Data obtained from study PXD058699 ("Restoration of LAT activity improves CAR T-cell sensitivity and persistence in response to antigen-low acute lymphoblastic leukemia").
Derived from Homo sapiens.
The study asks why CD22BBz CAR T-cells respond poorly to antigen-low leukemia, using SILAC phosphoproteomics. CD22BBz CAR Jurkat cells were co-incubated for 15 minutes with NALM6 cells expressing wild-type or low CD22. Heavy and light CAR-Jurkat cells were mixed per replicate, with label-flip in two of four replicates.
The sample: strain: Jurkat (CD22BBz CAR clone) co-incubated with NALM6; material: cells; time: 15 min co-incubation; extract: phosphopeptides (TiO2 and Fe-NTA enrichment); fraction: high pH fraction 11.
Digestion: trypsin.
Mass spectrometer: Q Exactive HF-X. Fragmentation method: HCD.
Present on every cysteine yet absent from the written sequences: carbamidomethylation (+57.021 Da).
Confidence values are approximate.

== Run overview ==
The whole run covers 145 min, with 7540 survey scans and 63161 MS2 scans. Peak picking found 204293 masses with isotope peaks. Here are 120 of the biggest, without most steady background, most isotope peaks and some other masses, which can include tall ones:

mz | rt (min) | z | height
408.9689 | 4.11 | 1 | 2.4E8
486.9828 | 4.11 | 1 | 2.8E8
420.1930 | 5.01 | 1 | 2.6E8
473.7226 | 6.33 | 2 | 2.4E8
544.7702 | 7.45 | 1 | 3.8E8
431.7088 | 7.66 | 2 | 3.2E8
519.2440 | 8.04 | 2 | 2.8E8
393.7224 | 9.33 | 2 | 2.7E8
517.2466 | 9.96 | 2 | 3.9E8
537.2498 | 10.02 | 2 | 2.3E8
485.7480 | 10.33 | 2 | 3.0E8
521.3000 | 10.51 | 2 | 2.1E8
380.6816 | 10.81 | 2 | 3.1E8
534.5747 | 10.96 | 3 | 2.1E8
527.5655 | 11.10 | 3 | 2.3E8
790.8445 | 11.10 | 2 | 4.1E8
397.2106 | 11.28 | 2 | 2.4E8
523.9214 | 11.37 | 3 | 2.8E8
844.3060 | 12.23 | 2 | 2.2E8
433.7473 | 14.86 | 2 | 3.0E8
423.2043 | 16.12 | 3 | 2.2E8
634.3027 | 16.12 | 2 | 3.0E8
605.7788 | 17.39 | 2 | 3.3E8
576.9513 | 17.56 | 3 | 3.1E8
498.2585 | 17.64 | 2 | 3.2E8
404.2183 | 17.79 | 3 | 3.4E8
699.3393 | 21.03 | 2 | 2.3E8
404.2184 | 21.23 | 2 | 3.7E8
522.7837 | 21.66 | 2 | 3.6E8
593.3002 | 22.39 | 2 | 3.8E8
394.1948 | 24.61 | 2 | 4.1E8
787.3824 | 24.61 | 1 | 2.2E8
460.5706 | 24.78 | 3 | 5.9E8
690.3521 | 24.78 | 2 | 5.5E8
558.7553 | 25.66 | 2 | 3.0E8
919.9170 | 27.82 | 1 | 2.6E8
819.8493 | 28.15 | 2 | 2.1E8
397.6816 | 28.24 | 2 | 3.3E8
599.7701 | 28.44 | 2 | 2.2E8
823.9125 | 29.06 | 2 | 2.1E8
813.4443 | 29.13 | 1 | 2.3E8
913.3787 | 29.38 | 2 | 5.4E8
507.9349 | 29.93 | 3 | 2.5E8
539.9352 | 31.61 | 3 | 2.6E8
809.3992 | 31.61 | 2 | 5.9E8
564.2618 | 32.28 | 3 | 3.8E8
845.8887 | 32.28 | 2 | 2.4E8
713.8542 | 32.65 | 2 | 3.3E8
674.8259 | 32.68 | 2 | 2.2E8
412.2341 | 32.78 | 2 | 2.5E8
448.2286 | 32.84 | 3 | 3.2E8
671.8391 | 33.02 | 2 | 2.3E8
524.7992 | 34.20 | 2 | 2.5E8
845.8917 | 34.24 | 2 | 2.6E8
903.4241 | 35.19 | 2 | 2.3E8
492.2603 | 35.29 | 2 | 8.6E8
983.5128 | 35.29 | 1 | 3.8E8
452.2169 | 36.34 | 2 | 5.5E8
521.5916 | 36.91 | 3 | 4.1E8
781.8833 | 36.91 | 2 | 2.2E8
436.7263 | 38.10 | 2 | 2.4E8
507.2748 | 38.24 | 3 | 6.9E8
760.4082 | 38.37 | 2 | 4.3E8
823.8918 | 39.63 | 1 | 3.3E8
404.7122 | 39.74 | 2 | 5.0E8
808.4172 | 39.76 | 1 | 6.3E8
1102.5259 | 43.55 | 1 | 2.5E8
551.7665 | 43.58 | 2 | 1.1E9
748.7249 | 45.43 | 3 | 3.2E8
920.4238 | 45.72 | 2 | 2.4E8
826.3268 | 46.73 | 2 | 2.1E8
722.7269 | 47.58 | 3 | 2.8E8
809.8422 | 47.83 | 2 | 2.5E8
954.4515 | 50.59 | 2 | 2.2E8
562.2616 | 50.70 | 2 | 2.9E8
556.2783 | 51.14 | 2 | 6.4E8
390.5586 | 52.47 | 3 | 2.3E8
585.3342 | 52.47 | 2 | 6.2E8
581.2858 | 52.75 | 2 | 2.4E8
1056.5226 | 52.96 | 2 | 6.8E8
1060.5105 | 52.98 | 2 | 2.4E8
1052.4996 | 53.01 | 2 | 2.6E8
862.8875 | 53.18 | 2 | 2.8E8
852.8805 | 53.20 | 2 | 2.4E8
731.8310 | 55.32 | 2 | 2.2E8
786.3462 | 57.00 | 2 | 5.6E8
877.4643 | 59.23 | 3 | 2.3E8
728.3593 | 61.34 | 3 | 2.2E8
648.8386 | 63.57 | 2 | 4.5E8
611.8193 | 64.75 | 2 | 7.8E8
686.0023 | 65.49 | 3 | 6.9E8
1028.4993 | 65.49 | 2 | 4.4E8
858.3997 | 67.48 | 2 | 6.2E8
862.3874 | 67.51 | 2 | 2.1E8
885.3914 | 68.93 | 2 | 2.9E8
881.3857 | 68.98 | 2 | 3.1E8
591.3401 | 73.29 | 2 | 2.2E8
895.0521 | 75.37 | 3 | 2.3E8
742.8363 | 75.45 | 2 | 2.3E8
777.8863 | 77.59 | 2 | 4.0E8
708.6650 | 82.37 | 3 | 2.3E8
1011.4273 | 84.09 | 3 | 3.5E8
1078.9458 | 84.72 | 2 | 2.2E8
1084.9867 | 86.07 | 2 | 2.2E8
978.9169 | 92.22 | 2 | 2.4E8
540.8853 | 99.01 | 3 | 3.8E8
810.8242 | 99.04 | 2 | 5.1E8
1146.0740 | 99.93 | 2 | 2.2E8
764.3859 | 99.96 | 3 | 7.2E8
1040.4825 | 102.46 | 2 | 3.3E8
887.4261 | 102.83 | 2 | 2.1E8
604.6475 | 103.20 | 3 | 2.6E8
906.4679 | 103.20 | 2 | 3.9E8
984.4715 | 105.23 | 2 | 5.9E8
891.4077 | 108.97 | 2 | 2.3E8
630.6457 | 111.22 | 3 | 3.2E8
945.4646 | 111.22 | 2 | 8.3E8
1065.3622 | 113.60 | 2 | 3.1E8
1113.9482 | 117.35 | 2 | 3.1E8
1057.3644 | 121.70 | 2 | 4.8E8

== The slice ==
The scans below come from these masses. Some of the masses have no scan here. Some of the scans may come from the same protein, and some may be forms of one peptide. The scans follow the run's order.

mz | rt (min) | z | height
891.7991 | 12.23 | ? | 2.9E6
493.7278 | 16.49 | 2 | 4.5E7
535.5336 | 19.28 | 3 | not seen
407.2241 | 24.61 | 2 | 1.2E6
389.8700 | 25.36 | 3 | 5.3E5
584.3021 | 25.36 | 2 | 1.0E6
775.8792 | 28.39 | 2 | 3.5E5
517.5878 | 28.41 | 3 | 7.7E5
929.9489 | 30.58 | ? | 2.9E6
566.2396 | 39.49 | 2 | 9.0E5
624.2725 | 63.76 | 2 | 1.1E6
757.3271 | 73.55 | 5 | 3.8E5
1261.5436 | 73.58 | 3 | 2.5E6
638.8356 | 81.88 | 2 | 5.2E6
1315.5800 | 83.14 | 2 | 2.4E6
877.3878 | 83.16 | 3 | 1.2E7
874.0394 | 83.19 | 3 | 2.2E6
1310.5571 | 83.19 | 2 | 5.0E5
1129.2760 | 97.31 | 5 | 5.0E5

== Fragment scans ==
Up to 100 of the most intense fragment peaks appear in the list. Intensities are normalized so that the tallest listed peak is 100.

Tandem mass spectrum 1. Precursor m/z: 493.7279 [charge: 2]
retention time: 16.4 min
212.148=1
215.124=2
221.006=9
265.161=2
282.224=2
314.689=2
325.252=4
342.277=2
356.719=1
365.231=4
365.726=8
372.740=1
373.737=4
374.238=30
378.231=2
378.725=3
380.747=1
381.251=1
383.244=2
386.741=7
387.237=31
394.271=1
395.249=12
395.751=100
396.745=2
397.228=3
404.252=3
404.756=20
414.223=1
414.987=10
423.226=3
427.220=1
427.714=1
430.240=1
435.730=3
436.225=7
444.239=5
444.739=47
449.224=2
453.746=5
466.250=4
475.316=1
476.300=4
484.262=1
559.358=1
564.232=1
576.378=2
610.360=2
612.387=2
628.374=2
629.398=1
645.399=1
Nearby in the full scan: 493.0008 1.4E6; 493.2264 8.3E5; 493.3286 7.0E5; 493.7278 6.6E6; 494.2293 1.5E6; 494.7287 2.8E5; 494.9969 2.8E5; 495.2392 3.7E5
Ion assignments: -
First choice: no reliable match

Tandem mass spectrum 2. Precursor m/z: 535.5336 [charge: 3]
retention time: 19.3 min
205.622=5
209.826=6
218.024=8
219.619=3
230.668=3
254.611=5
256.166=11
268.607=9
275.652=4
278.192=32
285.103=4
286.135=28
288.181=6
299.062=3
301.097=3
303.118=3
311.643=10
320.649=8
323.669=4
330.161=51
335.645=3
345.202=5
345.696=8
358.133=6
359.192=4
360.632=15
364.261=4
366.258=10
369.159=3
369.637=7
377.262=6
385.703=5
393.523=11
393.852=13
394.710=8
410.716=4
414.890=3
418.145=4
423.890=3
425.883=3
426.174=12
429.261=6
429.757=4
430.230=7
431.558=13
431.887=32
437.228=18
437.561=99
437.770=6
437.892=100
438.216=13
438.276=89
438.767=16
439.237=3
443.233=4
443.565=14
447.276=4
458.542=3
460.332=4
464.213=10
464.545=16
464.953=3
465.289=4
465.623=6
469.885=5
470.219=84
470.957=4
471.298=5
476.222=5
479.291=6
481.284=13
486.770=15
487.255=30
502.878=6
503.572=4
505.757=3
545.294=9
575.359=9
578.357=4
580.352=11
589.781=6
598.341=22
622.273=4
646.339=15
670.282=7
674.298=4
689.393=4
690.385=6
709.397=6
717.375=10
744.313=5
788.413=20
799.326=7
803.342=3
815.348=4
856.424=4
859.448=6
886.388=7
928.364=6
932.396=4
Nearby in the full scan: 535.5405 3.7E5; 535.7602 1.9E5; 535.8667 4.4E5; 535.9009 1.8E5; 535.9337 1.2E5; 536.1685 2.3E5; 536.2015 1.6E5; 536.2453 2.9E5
Ion assignments: -
First choice: no reliable match

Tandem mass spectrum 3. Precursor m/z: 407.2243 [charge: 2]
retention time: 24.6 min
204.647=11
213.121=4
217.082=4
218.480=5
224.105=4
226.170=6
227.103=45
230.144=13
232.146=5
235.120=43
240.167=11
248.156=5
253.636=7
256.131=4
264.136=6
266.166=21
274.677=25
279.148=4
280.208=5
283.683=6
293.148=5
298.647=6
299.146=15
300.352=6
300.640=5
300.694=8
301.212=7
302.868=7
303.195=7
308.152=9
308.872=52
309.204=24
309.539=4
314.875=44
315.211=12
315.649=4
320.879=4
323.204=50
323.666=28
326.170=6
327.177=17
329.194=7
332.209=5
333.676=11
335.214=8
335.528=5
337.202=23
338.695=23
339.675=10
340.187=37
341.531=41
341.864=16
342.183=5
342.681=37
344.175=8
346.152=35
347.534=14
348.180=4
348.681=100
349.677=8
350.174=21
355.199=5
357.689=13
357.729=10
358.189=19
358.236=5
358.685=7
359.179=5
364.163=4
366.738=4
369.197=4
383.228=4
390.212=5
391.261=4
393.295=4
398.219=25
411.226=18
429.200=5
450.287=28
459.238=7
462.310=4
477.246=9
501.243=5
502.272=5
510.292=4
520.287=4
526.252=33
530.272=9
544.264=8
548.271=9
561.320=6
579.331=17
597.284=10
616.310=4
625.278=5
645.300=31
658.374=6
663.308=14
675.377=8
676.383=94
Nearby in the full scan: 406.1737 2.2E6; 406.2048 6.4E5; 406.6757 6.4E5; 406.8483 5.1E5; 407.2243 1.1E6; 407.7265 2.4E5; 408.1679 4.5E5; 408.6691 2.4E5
Ion assignments: 266.166 [y2 +DK[Label:2H(4)]] | 337.202 [y3 +A] | 450.287 [y4 +L] | 579.331 [y5 +E] | 676.383 [y6 +P] | 338.695 [y6^2] | 235.120 [b2 +HP] | 364.163 [b3 +E] | 477.246 [b4 +L] | 663.308 [b6 +AD] | 248.156 [y2-H2O] | 561.320 [y5-H2O] | 658.374 [y6-H2O] | 346.152 [b3-H2O] | 459.238 [b4-H2O] | 530.272 [b5-H2O] | 645.300 [b6-H2O] | 398.219 [p-H2O^2] | 340.187 [PEL internal] | 411.226 [PELA internal] | 429.200 [ELAD internal] | 526.252 [PELAD internal]
First choice: HPELADK[Label:2H(4)]
Confidence: 0.99
Also possible: -

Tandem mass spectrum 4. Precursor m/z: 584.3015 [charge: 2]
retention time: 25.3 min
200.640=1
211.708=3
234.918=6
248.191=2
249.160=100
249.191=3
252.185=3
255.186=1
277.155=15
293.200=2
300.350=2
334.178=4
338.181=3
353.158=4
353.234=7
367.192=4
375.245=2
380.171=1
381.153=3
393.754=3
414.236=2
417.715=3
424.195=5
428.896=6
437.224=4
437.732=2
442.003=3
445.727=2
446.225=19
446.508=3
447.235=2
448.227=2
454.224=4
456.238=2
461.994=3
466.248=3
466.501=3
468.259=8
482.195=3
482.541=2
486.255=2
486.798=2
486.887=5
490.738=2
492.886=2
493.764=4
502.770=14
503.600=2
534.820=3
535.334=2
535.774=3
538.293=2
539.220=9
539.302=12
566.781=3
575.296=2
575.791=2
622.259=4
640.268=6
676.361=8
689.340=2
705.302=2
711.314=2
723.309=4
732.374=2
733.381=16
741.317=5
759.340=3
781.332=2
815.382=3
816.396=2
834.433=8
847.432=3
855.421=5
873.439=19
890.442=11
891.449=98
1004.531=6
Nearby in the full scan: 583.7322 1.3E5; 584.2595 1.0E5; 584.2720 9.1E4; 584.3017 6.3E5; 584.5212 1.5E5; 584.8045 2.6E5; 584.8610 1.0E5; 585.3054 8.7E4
Ion assignments: 252.185 [y2 +TK[Label:2H(4)]] | 353.234 [y3 +T] | 468.259 [y4 +D] | 539.302 [y5 +A] | 676.361 [y6 +H] | 733.381 [y7 +G] | 367.192 [y7^2] | 834.433 [y8 +T] | 417.715 [y8^2] | 891.449 [y9 +G] | 446.225 [y9^2] | 1004.531 [y10 +I] | 502.770 [y10^2] | 277.155 [b2 +YI] | 334.178 [b3 +G] | 815.382 [b8] | 873.439 [y9-H2O] | 437.224 [y9-H2O^2] | 493.764 [y10-H2O^2] | 249.160 [a2] | 575.296 [p-H2O^2] | 575.791 [p-NH3^2] | 353.158 [GTGH internal] | 381.153 [GHAD internal]
First choice: YIGTGHADTTK[Label:2H(4)]
Confidence: 0.99
Also possible: -

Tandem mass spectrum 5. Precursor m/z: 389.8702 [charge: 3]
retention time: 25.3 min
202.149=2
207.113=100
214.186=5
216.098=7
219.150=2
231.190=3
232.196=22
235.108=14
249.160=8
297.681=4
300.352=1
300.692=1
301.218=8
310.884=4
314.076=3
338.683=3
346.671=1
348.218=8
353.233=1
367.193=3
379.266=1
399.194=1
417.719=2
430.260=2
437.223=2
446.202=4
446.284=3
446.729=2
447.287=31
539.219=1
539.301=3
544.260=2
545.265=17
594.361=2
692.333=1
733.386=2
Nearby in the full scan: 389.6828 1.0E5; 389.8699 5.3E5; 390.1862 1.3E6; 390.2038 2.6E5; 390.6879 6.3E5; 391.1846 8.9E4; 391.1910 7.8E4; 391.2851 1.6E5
Same neutral mass as scan 4, in a different charge state and at about the same time. The peaks in common include that scan's y3, y5, y7, y7^2 and y8^2.
Ion assignments: 353.233 [y3 +TTK[Label:2H(4)]] | 539.301 [y5 +AD] | 338.683 [y6^2 +H] | 733.386 [y7 +G] | 367.193 [y7^2] | 417.719 [y8^2 +T] | 437.223 [y9-H2O^2] | 249.160 [a2]
First choice: YIGTGHADTTK[Label:2H(4)]
Confidence: 0.80
Also possible: -

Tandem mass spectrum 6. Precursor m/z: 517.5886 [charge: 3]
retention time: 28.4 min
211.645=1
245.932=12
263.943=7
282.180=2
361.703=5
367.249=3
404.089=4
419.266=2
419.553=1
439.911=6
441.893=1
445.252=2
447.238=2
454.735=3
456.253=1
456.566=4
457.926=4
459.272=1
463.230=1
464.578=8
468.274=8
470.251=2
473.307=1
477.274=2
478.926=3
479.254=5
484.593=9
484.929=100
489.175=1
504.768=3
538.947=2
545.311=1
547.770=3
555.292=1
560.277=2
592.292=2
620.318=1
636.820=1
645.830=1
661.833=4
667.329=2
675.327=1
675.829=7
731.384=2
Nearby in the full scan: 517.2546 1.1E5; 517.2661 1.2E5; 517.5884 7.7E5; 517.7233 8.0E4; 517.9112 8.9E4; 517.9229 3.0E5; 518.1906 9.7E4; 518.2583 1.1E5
Ion assignments: 445.252 [y3 +TYR[Label:13C(6)]] | 560.277 [y4 +D] | 361.703 [y5^2 +R[Label:13C(6)]] | 454.735 [y7^2 +AD] | 547.770 [y9^2 +GE] | 419.553 [y10^3 +R[Label:13C(6)]] | 620.318 [y10-NH3^2] | 545.311 [b5-H3PO4] | 731.384 [b7-H3PO4] | 504.768 [b9-H3PO4^2] | 555.292 [b10-H3PO4^2] | 636.820 [b11-H3PO4^2] | 484.929 [p-H3PO4^3]
First choice: LT[Phospho]R[Label:13C(6)]GEADR[Label:13C(6)]DTYR[Label:13C(6)]
Confidence: 0.95
Also possible: -

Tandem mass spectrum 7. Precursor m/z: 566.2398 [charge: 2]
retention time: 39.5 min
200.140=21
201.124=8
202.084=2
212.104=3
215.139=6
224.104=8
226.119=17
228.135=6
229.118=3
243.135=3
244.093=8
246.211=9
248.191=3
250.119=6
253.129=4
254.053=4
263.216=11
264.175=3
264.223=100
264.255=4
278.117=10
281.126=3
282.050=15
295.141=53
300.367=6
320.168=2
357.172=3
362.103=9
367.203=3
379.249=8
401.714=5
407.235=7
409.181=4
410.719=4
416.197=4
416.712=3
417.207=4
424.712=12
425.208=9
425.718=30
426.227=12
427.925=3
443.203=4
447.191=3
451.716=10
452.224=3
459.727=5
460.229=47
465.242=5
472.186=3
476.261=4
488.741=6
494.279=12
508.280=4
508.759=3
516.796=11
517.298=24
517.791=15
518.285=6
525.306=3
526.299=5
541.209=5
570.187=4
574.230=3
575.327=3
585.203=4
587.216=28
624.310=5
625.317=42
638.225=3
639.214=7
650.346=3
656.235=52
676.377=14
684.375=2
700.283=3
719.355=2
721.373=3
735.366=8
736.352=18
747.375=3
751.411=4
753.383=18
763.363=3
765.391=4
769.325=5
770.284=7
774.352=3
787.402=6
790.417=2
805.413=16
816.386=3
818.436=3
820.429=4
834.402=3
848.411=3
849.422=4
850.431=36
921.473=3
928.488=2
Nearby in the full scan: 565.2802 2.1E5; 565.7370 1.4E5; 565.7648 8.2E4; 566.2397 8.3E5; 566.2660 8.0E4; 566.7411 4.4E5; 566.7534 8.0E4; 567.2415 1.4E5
Ion assignments: 264.223 [y2 +IK[Label:2H(4)]] | 379.249 [y3 +D] | 494.279 [y4 +D] | 625.317 [y5 +M] | 753.383 [y6 +Q] | 850.431 [y7 +P] | 425.718 [y7^2] | 282.050 [b3 +GGS[Phospho]] | 246.211 [y2-H2O] | 476.261 [y4-H2O] | 735.366 [y6-H2O] | 736.352 [y6-NH3] | 416.712 [y7-H2O^2] | 417.207 [y7-NH3^2] | 460.229 [y8-H3PO4^2] | 488.741 [y9-H3PO4^2] | 281.126 [b4-H3PO4] | 409.181 [b5-H3PO4] | 770.284 [b8-H3PO4] | 254.053 [a3] | 362.103 [MDD internal] | 472.186 [PQMD internal] | 587.216 [PQMDD internal]
First choice: GGS[Phospho]PQMDDIK[Label:2H(4)]
Confidence: 0.99
Also possible: -

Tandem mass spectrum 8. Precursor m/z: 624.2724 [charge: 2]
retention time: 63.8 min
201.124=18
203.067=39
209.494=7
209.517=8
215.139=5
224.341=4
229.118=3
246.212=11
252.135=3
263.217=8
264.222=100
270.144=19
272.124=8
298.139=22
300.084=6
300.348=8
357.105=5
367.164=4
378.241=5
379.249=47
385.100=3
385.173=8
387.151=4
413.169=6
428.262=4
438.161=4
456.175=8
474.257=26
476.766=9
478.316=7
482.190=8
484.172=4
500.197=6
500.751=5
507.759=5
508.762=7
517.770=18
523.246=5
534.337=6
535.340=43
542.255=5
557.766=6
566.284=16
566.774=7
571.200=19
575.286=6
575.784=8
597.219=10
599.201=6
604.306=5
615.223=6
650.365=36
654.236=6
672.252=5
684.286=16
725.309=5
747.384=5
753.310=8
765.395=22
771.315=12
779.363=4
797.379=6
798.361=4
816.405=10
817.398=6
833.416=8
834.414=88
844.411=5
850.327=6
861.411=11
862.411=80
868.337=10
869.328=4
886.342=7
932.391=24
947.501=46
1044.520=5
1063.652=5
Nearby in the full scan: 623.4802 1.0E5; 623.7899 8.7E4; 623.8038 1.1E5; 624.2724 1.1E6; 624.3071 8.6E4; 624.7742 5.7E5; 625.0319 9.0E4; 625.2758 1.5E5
Ion assignments: 264.222 [y2 +LK[Label:2H(4)]] | 379.249 [y3 +D] | 478.316 [y4 +V] | 535.340 [y5 +G] | 650.365 [y6 +D] | 765.395 [y7 +D] | 932.391 [y8 +S[Phospho]] | 523.246 [y9^2 +L] | 203.067 [b2 +DS] | 246.212 [y2-H2O] | 747.384 [y7-H2O] | 834.414 [y8-H3PO4] | 947.501 [y9-H3PO4] | 474.257 [y9-H3PO4^2] | 517.770 [y10-H3PO4^2] | 298.139 [b3-H2O] | 385.173 [b4-H3PO4] | 500.197 [b5-H3PO4] | 615.223 [b6-H3PO4] | 672.252 [b7-H3PO4] | 771.315 [b8-H3PO4] | 886.342 [b9-H3PO4] | 575.286 [p-H3PO4^2] | 201.124 [SL internal] | 229.118 [DL internal] | 272.124 [DGV internal] | 387.151 [DDGV internal] | 575.784 [p-H3PO4^2 M+1]
First choice: DSLS[Phospho]DDGVDLK[Label:2H(4)]
Confidence: 0.99
Also possible: -

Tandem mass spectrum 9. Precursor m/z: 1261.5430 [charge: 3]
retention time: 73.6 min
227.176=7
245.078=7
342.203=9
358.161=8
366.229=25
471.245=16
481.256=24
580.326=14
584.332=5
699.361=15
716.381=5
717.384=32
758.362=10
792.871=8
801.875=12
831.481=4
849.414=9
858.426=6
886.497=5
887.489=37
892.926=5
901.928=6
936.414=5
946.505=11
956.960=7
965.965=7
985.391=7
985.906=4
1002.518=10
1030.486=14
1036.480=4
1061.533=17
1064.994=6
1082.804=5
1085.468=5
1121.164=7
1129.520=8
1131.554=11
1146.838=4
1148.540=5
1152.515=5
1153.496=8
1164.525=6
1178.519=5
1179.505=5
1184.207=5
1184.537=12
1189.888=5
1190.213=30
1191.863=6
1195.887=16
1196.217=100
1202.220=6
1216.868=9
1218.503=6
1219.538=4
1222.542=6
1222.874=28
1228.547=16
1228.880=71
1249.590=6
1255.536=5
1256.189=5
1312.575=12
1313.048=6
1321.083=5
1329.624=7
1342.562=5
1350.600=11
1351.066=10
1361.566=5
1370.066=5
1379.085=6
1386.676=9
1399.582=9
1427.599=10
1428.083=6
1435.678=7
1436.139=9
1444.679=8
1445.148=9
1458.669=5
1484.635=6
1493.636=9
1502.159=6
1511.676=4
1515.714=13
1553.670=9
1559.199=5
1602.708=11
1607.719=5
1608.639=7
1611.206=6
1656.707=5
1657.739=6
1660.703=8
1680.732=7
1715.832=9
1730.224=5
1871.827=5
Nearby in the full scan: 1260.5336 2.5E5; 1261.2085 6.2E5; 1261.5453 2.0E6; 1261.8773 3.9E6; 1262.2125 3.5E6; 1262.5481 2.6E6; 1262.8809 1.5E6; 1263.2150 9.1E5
Ion assignments: 366.229 [y3 +SQK[Label:2H(4)]] | 481.256 [y4 +D] | 580.326 [y5 +V] | 717.384 [y6 +H] | 887.489 [y8 +GI] | 1002.518 [y9 +D] | 1131.554 [y10 +E] | 1427.599 [y12 +S[Phospho]E] | 227.176 [b2 +IL] | 342.203 [b3 +D] | 471.245 [b4 +E] | 584.332 [b5 +L] | 699.361 [b6 +D] | 831.481 [b7 +K[Label:2H(4)]] | 946.505 [b8 +D] | 1061.533 [b9 +D] | 1386.676 [b12 +STH] | 1515.714 [b13 +E] | 758.362 [b13^2] | 801.875 [b14^2 +S] | 1715.832 [b15 +L] | 858.426 [b15^2] | 901.928 [b16^2 +S] | 965.965 [b17^2 +Q] | 1030.486 [b18^2 +E] | 1329.624 [y12-H3PO4] | 1458.669 [y13-H3PO4] | 1085.468 [y19-H3PO4^2] | 1218.503 [y21-H3PO4^2] | 1370.066 [y24-H3PO4^2] | 1493.636 [y26-H3PO4^2] | 792.871 [b14-H2O^2] | 849.414 [b15-H2O^2] | 892.926 [b16-H2O^2] | 956.960 [b17-H2O^2] | 1064.994 [b19-H3PO4^2] | 1129.520 [b20-H3PO4^2] | 1399.582 [b24-H3PO4^2] | 1428.083 [b25-H3PO4^2] | 1484.635 [b26-H3PO4^2] | 1228.880 [p-H3PO4^3] | 1255.536 [p-H2O^3] | 245.078 [DE internal] | 358.161 [LDE internal]
First choice: ILDELDK[Label:2H(4)]DDSTHESLSQES[Phospho]ES[Phospho]EEDGIHVDSQK[Label:2H(4)]
Confidence: 0.95
Also possible: -

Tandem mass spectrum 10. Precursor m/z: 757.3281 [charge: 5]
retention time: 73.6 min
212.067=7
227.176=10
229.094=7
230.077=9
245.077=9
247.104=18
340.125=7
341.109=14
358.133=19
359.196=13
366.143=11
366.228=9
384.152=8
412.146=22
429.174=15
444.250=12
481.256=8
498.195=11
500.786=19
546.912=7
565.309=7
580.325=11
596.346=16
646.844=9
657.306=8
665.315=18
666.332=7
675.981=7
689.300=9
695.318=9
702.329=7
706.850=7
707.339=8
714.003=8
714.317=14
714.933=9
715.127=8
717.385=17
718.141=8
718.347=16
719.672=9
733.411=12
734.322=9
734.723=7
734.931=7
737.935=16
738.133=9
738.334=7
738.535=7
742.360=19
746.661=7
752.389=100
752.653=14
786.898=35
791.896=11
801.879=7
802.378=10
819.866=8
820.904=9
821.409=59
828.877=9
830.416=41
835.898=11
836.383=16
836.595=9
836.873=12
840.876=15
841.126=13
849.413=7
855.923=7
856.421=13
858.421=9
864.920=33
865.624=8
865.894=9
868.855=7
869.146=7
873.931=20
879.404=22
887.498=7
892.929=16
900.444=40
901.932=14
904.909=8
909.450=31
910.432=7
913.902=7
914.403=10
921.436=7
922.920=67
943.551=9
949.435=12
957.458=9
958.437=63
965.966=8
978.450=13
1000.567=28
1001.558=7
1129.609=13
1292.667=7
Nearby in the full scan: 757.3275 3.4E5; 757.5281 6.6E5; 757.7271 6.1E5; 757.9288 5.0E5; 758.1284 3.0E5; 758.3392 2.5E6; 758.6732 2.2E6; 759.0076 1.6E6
The same neutral mass as scan 9, in a different charge state and at about the same time. Recurring here: that scan's b15^2, b16^2, b17^2, y3, y4, y5, y6 and y8.
Ion assignments: 366.228 [y3 +SQK[Label:2H(4)]] | 481.256 [y4 +D] | 580.325 [y5 +V] | 717.385 [y6 +H] | 359.196 [y6^2] | 887.498 [y8 +GI] | 444.250 [y8^2] | 227.176 [b2 +IL] | 801.879 [b14^2] | 858.421 [b15^2 +L] | 901.932 [b16^2 +S] | 965.966 [b17^2 +Q] | 665.315 [y12-H3PO4^2] | 849.413 [b15-H2O^2] | 892.929 [b16-H2O^2] | 957.458 [b17-NH3^2] | 802.378 [b14^2 M+1]
First choice: ILDELDK[Label:2H(4)]DDSTHESLSQES[Phospho]ES[Phospho]EEDGIHVDSQK[Label:2H(4)]
Confidence: 0.70
Also possible: ILDELDK[Label:2H(4)]DDSTHESLS[Phospho]QESES[Phospho]EEDGIHVDSQK[Label:2H(4)], probability 0.15
The site of the modification is ambiguous.

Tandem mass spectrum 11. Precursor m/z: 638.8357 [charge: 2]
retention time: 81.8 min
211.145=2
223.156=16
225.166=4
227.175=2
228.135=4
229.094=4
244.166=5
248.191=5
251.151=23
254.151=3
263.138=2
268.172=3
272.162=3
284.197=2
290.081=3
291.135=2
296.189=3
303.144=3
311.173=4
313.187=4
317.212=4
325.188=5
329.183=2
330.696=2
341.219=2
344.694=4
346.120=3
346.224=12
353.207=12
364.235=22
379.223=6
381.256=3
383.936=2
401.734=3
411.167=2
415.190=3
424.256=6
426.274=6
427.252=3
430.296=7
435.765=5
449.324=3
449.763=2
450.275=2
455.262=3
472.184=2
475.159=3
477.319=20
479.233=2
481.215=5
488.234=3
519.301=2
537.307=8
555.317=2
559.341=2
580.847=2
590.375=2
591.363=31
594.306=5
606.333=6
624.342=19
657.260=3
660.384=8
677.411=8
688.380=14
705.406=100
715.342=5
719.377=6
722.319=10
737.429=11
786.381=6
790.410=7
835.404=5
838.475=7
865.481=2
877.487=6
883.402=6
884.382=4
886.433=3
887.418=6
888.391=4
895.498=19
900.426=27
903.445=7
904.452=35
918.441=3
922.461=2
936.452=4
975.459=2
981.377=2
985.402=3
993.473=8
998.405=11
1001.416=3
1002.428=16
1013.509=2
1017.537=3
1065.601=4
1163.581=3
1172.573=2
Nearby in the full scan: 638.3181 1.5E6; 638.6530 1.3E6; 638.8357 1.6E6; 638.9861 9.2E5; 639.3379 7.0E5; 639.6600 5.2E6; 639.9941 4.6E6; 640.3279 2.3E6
Ion assignments: 268.172 [y2 +SR[Label:13C(6)]] | 381.256 [y3 +L] | 555.317 [y5 +SS] | 722.319 [y6 +S[Phospho]] | 835.404 [y7 +L] | 936.452 [y8 +T] | 993.473 [y9 +G] | 1163.581 [y11 +GL] | 284.197 [b3 +LGL] | 341.219 [b4 +G] | 450.275 [y4-H2O] | 537.307 [y5-H2O] | 624.342 [y6-H3PO4] | 737.429 [y7-H3PO4] | 838.475 [y8-H3PO4] | 918.441 [y8-H2O] | 895.498 [y9-H3PO4] | 975.459 [y9-H2O] | 488.234 [y9-H2O^2] | 1065.601 [y11-H3PO4] | 424.256 [b5-H2O] | 228.135 [GLG internal] | 254.151 [LGT-H2O internal] | 272.162 [LGT internal] | 329.183 [GLGT internal]
First choice: LGLGTLS[Phospho]SSLSR[Label:13C(6)]
Confidence: 0.40
Also possible: LGLGTLSSS[Phospho]LSR[Label:13C(6)], probability 0.35; LGLGTLSS[Phospho]SLSR[Label:13C(6)], probability 0.20
The site of the modification is ambiguous.

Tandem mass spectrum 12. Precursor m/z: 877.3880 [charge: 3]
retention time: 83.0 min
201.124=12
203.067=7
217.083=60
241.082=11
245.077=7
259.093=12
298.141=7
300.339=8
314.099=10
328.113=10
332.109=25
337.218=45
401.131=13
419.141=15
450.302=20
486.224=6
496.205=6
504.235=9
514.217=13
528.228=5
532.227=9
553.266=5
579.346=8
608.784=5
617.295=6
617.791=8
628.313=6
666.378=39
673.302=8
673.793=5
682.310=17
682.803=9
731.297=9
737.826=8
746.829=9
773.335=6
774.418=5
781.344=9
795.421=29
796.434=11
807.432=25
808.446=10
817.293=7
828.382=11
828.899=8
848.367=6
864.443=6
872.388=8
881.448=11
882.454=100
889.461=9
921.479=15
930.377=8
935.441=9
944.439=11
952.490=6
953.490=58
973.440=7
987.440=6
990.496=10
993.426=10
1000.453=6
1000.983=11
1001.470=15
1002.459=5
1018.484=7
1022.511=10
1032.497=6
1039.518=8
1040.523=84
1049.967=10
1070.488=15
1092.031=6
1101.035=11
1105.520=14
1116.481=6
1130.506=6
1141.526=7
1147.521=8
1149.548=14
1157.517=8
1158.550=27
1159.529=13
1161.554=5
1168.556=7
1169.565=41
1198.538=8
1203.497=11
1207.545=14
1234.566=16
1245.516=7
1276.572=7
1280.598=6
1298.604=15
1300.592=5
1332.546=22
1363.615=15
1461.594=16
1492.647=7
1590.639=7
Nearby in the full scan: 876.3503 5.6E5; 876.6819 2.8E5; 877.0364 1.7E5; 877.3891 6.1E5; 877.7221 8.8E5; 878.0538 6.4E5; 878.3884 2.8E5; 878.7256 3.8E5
Ion assignments: 337.218 [y2 +WK[Label:2H(4)]] | 450.302 [y3 +L] | 579.346 [y4 +E] | 666.378 [y5 +S] | 795.421 [y6 +E] | 882.454 [y7 +S] | 953.490 [y8 +A] | 1040.523 [y9 +S] | 1169.565 [y10 +E] | 1298.604 [y11 +E] | 993.426 [y16^2] | 1049.967 [y17^2 +L] | 1207.545 [y20^2 +DSL] | 217.083 [b2 +SE] | 332.109 [b3 +D] | 419.141 [b4 +S] | 532.227 [b5 +L] | 807.432 [b7 +LR[Label:13C(6)]] | 921.479 [b8 +N] | 1203.497 [b10 +S[Phospho]D] | 1332.546 [b11 +E] | 1461.594 [b12 +E] | 731.297 [b12^2] | 1590.639 [b13 +E] | 864.443 [y7-H2O] | 1022.511 [y9-H2O] | 1280.598 [y11-H2O] | 944.439 [y16-H3PO4^2] | 1000.983 [y17-H3PO4^2] | 1101.035 [y19-H3PO4^2] | 1158.550 [y20-H3PO4^2] | 1198.538 [y20-H2O^2] | 314.099 [b3-H2O] | 401.131 [b4-H2O] | 514.217 [b5-H2O] | 990.496 [b9-H3PO4] | 1105.520 [b10-H3PO4] | 553.266 [b10-H3PO4^2] | 1234.566 [b11-H3PO4] | 617.791 [b11-H3PO4^2] | 1363.615 [b12-H3PO4] | 682.310 [b12-H3PO4^2] | 1492.647 [b13-H3PO4] | 746.829 [b13-H3PO4^2] | 504.235 [a5] | 201.124 [SL internal] | 203.067 [DS internal] | 241.082 [EE-H2O internal] | 245.077 [ED internal] | 259.093 [EE internal]
First choice: SEDSLLR[Label:13C(6)]NS[Phospho]DEEESASESELWK[Label:2H(4)]
Confidence: 0.99
Also possible: -

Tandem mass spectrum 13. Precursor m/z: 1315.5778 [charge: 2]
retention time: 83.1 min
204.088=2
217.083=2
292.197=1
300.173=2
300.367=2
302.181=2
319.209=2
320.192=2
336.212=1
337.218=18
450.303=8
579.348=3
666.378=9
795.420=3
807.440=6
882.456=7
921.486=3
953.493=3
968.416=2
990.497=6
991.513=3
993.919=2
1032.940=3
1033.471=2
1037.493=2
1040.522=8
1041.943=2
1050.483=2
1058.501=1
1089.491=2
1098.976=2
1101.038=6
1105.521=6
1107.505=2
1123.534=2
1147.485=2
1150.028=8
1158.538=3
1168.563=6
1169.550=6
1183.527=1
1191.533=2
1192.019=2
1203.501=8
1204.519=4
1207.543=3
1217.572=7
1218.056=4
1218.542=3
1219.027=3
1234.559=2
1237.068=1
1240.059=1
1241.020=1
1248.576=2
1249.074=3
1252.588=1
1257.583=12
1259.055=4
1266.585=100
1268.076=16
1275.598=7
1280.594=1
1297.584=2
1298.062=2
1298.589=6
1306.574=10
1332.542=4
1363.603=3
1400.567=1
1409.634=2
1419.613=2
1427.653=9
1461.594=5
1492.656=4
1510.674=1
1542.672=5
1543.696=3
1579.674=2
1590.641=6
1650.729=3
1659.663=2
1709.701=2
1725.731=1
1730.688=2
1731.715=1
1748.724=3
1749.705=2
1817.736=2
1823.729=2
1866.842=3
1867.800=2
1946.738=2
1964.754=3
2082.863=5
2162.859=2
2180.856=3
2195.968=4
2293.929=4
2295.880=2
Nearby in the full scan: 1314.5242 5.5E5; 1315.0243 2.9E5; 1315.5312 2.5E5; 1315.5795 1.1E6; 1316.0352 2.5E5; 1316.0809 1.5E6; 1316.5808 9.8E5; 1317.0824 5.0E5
Same neutral mass as scan 12, in a different charge state and at about the same time. Recurring here: that scan's y5, y6, y7, y8, y9, y10, y11 and y20^2.
Ion assignments: 337.218 [y2 +WK[Label:2H(4)]] | 450.303 [y3 +L] | 579.348 [y4 +E] | 666.378 [y5 +S] | 795.420 [y6 +E] | 882.456 [y7 +S] | 953.493 [y8 +A] | 1040.522 [y9 +S] | 1169.550 [y10 +E] | 1298.589 [y11 +E] | 1427.653 [y12 +E] | 1542.672 [y13 +D] | 1709.701 [y14 +S[Phospho]] | 1823.729 [y15 +N] | 1150.028 [y19^2] | 1207.543 [y20^2 +D] | 217.083 [b2 +SE] | 807.440 [b7] | 921.486 [b8 +N] | 1203.501 [b10 +S[Phospho]D] | 1332.542 [b11 +E] | 1461.594 [b12 +E] | 1590.641 [b13 +E] | 1748.724 [b15 +SA] | 1964.754 [b17 +SE] | 2180.856 [b19 +SE] | 2293.929 [b20 +L] | 1147.485 [b20^2] | 319.209 [y2-H2O] | 320.192 [y2-NH3] | 1280.594 [y11-H2O] | 1409.634 [y12-H2O] | 1725.731 [y15-H3PO4] | 1101.038 [y19-H3PO4^2] | 1158.538 [y20-H3PO4^2] | 990.497 [b9-H3PO4] | 1105.521 [b10-H3PO4] | 1234.559 [b11-H3PO4] | 1363.603 [b12-H3PO4] | 1492.656 [b13-H3PO4] | 1579.674 [b14-H3PO4] | 1659.663 [b14-H2O] | 1650.729 [b15-H3PO4] | 1730.688 [b15-H2O] | 1817.736 [b16-H2O] | 1946.738 [b17-H2O] | 2082.863 [b19-H3PO4] | 2162.859 [b19-H2O] | 1041.943 [b19-H3PO4^2] | 2195.968 [b20-H3PO4] | 1191.533 [b21-H3PO4^2] | 1266.585 [p-H3PO4^2] | 1306.574 [p-H2O^2] | 300.173 [LW internal]
First choice: SEDSLLR[Label:13C(6)]NS[Phospho]DEEESASESELWK[Label:2H(4)]
Confidence: 0.99
Also possible: -

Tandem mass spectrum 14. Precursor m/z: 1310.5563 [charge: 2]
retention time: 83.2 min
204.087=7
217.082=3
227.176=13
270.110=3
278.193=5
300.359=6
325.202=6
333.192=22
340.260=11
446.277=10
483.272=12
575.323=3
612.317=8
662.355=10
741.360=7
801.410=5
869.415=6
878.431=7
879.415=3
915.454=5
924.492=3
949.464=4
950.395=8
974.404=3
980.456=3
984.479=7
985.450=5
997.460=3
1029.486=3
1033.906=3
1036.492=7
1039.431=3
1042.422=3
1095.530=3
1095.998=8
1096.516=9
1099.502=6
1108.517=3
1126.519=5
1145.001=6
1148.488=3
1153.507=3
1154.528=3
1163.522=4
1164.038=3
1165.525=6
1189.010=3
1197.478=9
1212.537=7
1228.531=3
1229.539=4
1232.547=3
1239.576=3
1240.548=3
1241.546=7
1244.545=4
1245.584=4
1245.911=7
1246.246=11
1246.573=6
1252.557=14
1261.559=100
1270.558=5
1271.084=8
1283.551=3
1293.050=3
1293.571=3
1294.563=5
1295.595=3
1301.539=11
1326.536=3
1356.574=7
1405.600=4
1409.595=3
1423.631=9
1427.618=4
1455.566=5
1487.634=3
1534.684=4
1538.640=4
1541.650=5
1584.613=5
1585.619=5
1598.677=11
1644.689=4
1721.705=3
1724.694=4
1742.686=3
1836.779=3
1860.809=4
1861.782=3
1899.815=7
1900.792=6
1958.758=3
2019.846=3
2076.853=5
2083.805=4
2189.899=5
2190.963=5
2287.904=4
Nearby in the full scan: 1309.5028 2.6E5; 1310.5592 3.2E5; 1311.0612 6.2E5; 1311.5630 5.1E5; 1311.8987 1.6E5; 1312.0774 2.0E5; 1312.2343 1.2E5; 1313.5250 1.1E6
Ion assignments: 333.192 [y2 +WK] | 446.277 [y3 +L] | 575.323 [y4 +E] | 662.355 [y5 +S] | 878.431 [y7 +SE] | 949.464 [y8 +A] | 1036.492 [y9 +S] | 1165.525 [y10 +E] | 1294.563 [y11 +E] | 1423.631 [y12 +E] | 1538.640 [y13 +D] | 1145.001 [y19^2] | 217.082 [b2 +SE] | 801.410 [b7] | 915.454 [b8 +N] | 1197.478 [b10 +S[Phospho]D] | 1326.536 [b11 +E] | 1455.566 [b12 +E] | 1584.613 [b13 +E] | 1742.686 [b15 +SA] | 1958.758 [b17 +SE] | 2287.904 [b20 +SEL] | 1405.600 [y12-H2O] | 1721.705 [y15-H3PO4] | 1095.998 [y19-H3PO4^2] | 1153.507 [y20-H3PO4^2] | 984.479 [b9-H3PO4] | 1099.502 [b10-H3PO4] | 1228.531 [b11-H3PO4] | 1644.689 [b15-H3PO4] | 1724.694 [b15-H2O] | 1860.809 [b17-H3PO4] | 974.404 [b18-H3PO4^2] | 2076.853 [b19-H3PO4] | 2189.899 [b20-H3PO4] | 1261.559 [p-H3PO4^2] | 1301.539 [p-H2O^2] | 227.176 [LL internal] | 1229.539 [b11-H3PO4 M+1] | 1585.619 [b13 M+1]
First choice: SEDSLLRNS[Phospho]DEEESASESELWK
Confidence: 0.99
Also possible: -

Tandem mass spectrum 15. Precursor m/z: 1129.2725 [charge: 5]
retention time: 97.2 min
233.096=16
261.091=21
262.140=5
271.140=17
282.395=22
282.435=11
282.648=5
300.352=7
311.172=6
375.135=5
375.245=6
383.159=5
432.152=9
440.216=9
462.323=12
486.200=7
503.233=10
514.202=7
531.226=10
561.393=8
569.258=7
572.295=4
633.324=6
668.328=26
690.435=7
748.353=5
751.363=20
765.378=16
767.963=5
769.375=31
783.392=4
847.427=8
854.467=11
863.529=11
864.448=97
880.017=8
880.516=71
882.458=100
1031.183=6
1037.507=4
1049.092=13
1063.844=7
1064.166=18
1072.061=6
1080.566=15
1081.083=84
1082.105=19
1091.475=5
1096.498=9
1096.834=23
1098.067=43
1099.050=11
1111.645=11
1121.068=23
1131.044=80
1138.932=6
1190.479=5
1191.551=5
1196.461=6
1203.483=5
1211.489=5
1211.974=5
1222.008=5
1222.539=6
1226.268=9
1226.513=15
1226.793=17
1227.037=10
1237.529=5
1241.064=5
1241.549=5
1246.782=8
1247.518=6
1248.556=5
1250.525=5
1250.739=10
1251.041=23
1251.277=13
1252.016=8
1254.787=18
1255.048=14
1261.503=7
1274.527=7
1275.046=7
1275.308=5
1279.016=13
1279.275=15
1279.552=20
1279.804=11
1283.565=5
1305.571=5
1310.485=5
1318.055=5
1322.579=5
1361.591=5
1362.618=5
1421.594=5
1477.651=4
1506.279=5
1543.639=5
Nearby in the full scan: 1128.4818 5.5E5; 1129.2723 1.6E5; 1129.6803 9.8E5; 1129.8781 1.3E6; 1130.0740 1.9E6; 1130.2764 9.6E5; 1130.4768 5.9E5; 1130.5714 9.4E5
Ion assignments: -
First choice: not identified

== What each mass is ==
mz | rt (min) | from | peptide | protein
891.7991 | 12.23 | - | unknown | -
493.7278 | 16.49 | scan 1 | unknown | -
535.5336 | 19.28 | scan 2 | unknown | -
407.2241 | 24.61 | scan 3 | HPELADK[Label:2H(4)] | RPS10 (or a close relative)
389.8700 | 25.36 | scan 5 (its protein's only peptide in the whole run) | YIGTGHADTTK[Label:2H(4)] (uncertain) | SF3B5, if the peptide is right (rests on one peptide)
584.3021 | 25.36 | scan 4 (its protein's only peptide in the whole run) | YIGTGHADTTK[Label:2H(4)] | SF3B5 (rests on one peptide)
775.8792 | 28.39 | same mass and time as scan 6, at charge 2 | LT[Phospho]R[Label:13C(6)]GEADR[Label:13C(6)]DTYR[Label:13C(6)] | RPS10
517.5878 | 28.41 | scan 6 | LT[Phospho]R[Label:13C(6)]GEADR[Label:13C(6)]DTYR[Label:13C(6)] | RPS10
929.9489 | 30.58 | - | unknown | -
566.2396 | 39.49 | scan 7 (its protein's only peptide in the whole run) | GGS[Phospho]PQMDDIK[Label:2H(4)] | EIF2B5 (rests on one peptide)
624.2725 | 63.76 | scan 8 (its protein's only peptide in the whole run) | DSLS[Phospho]DDGVDLK[Label:2H(4)] | LYN (rests on one peptide)
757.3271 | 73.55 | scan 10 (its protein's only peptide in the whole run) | ILDELDK[Label:2H(4)]DDSTHESLSQES[Phospho]ES[Phospho]EEDGIHVDSQK[Label:2H(4)] (site uncertain) | RPAP3 (rests on one peptide)
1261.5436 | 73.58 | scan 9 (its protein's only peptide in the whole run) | ILDELDK[Label:2H(4)]DDSTHESLSQES[Phospho]ES[Phospho]EEDGIHVDSQK[Label:2H(4)] | RPAP3 (rests on one peptide)
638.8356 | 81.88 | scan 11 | LGLGTLS[Phospho]SSLSR[Label:13C(6)] (site uncertain) | SBF1
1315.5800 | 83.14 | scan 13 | SEDSLLR[Label:13C(6)]NS[Phospho]DEEESASESELWK[Label:2H(4)] | FRA10AC1
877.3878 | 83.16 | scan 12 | SEDSLLR[Label:13C(6)]NS[Phospho]DEEESASESELWK[Label:2H(4)] | FRA10AC1
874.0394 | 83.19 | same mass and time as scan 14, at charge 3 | SEDSLLRNS[Phospho]DEEESASESELWK | FRA10AC1
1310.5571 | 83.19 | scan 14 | SEDSLLRNS[Phospho]DEEESASESELWK | FRA10AC1
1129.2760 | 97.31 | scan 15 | unknown | -

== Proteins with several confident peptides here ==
- Scans 3 and 6: 2 peptides of Small ribosomal subunit protein eS10 (RPS10, P46783). These scans cover residues 32-38 and 117-128 of its 165 residues. 1 of the peptides could also come from a close relative.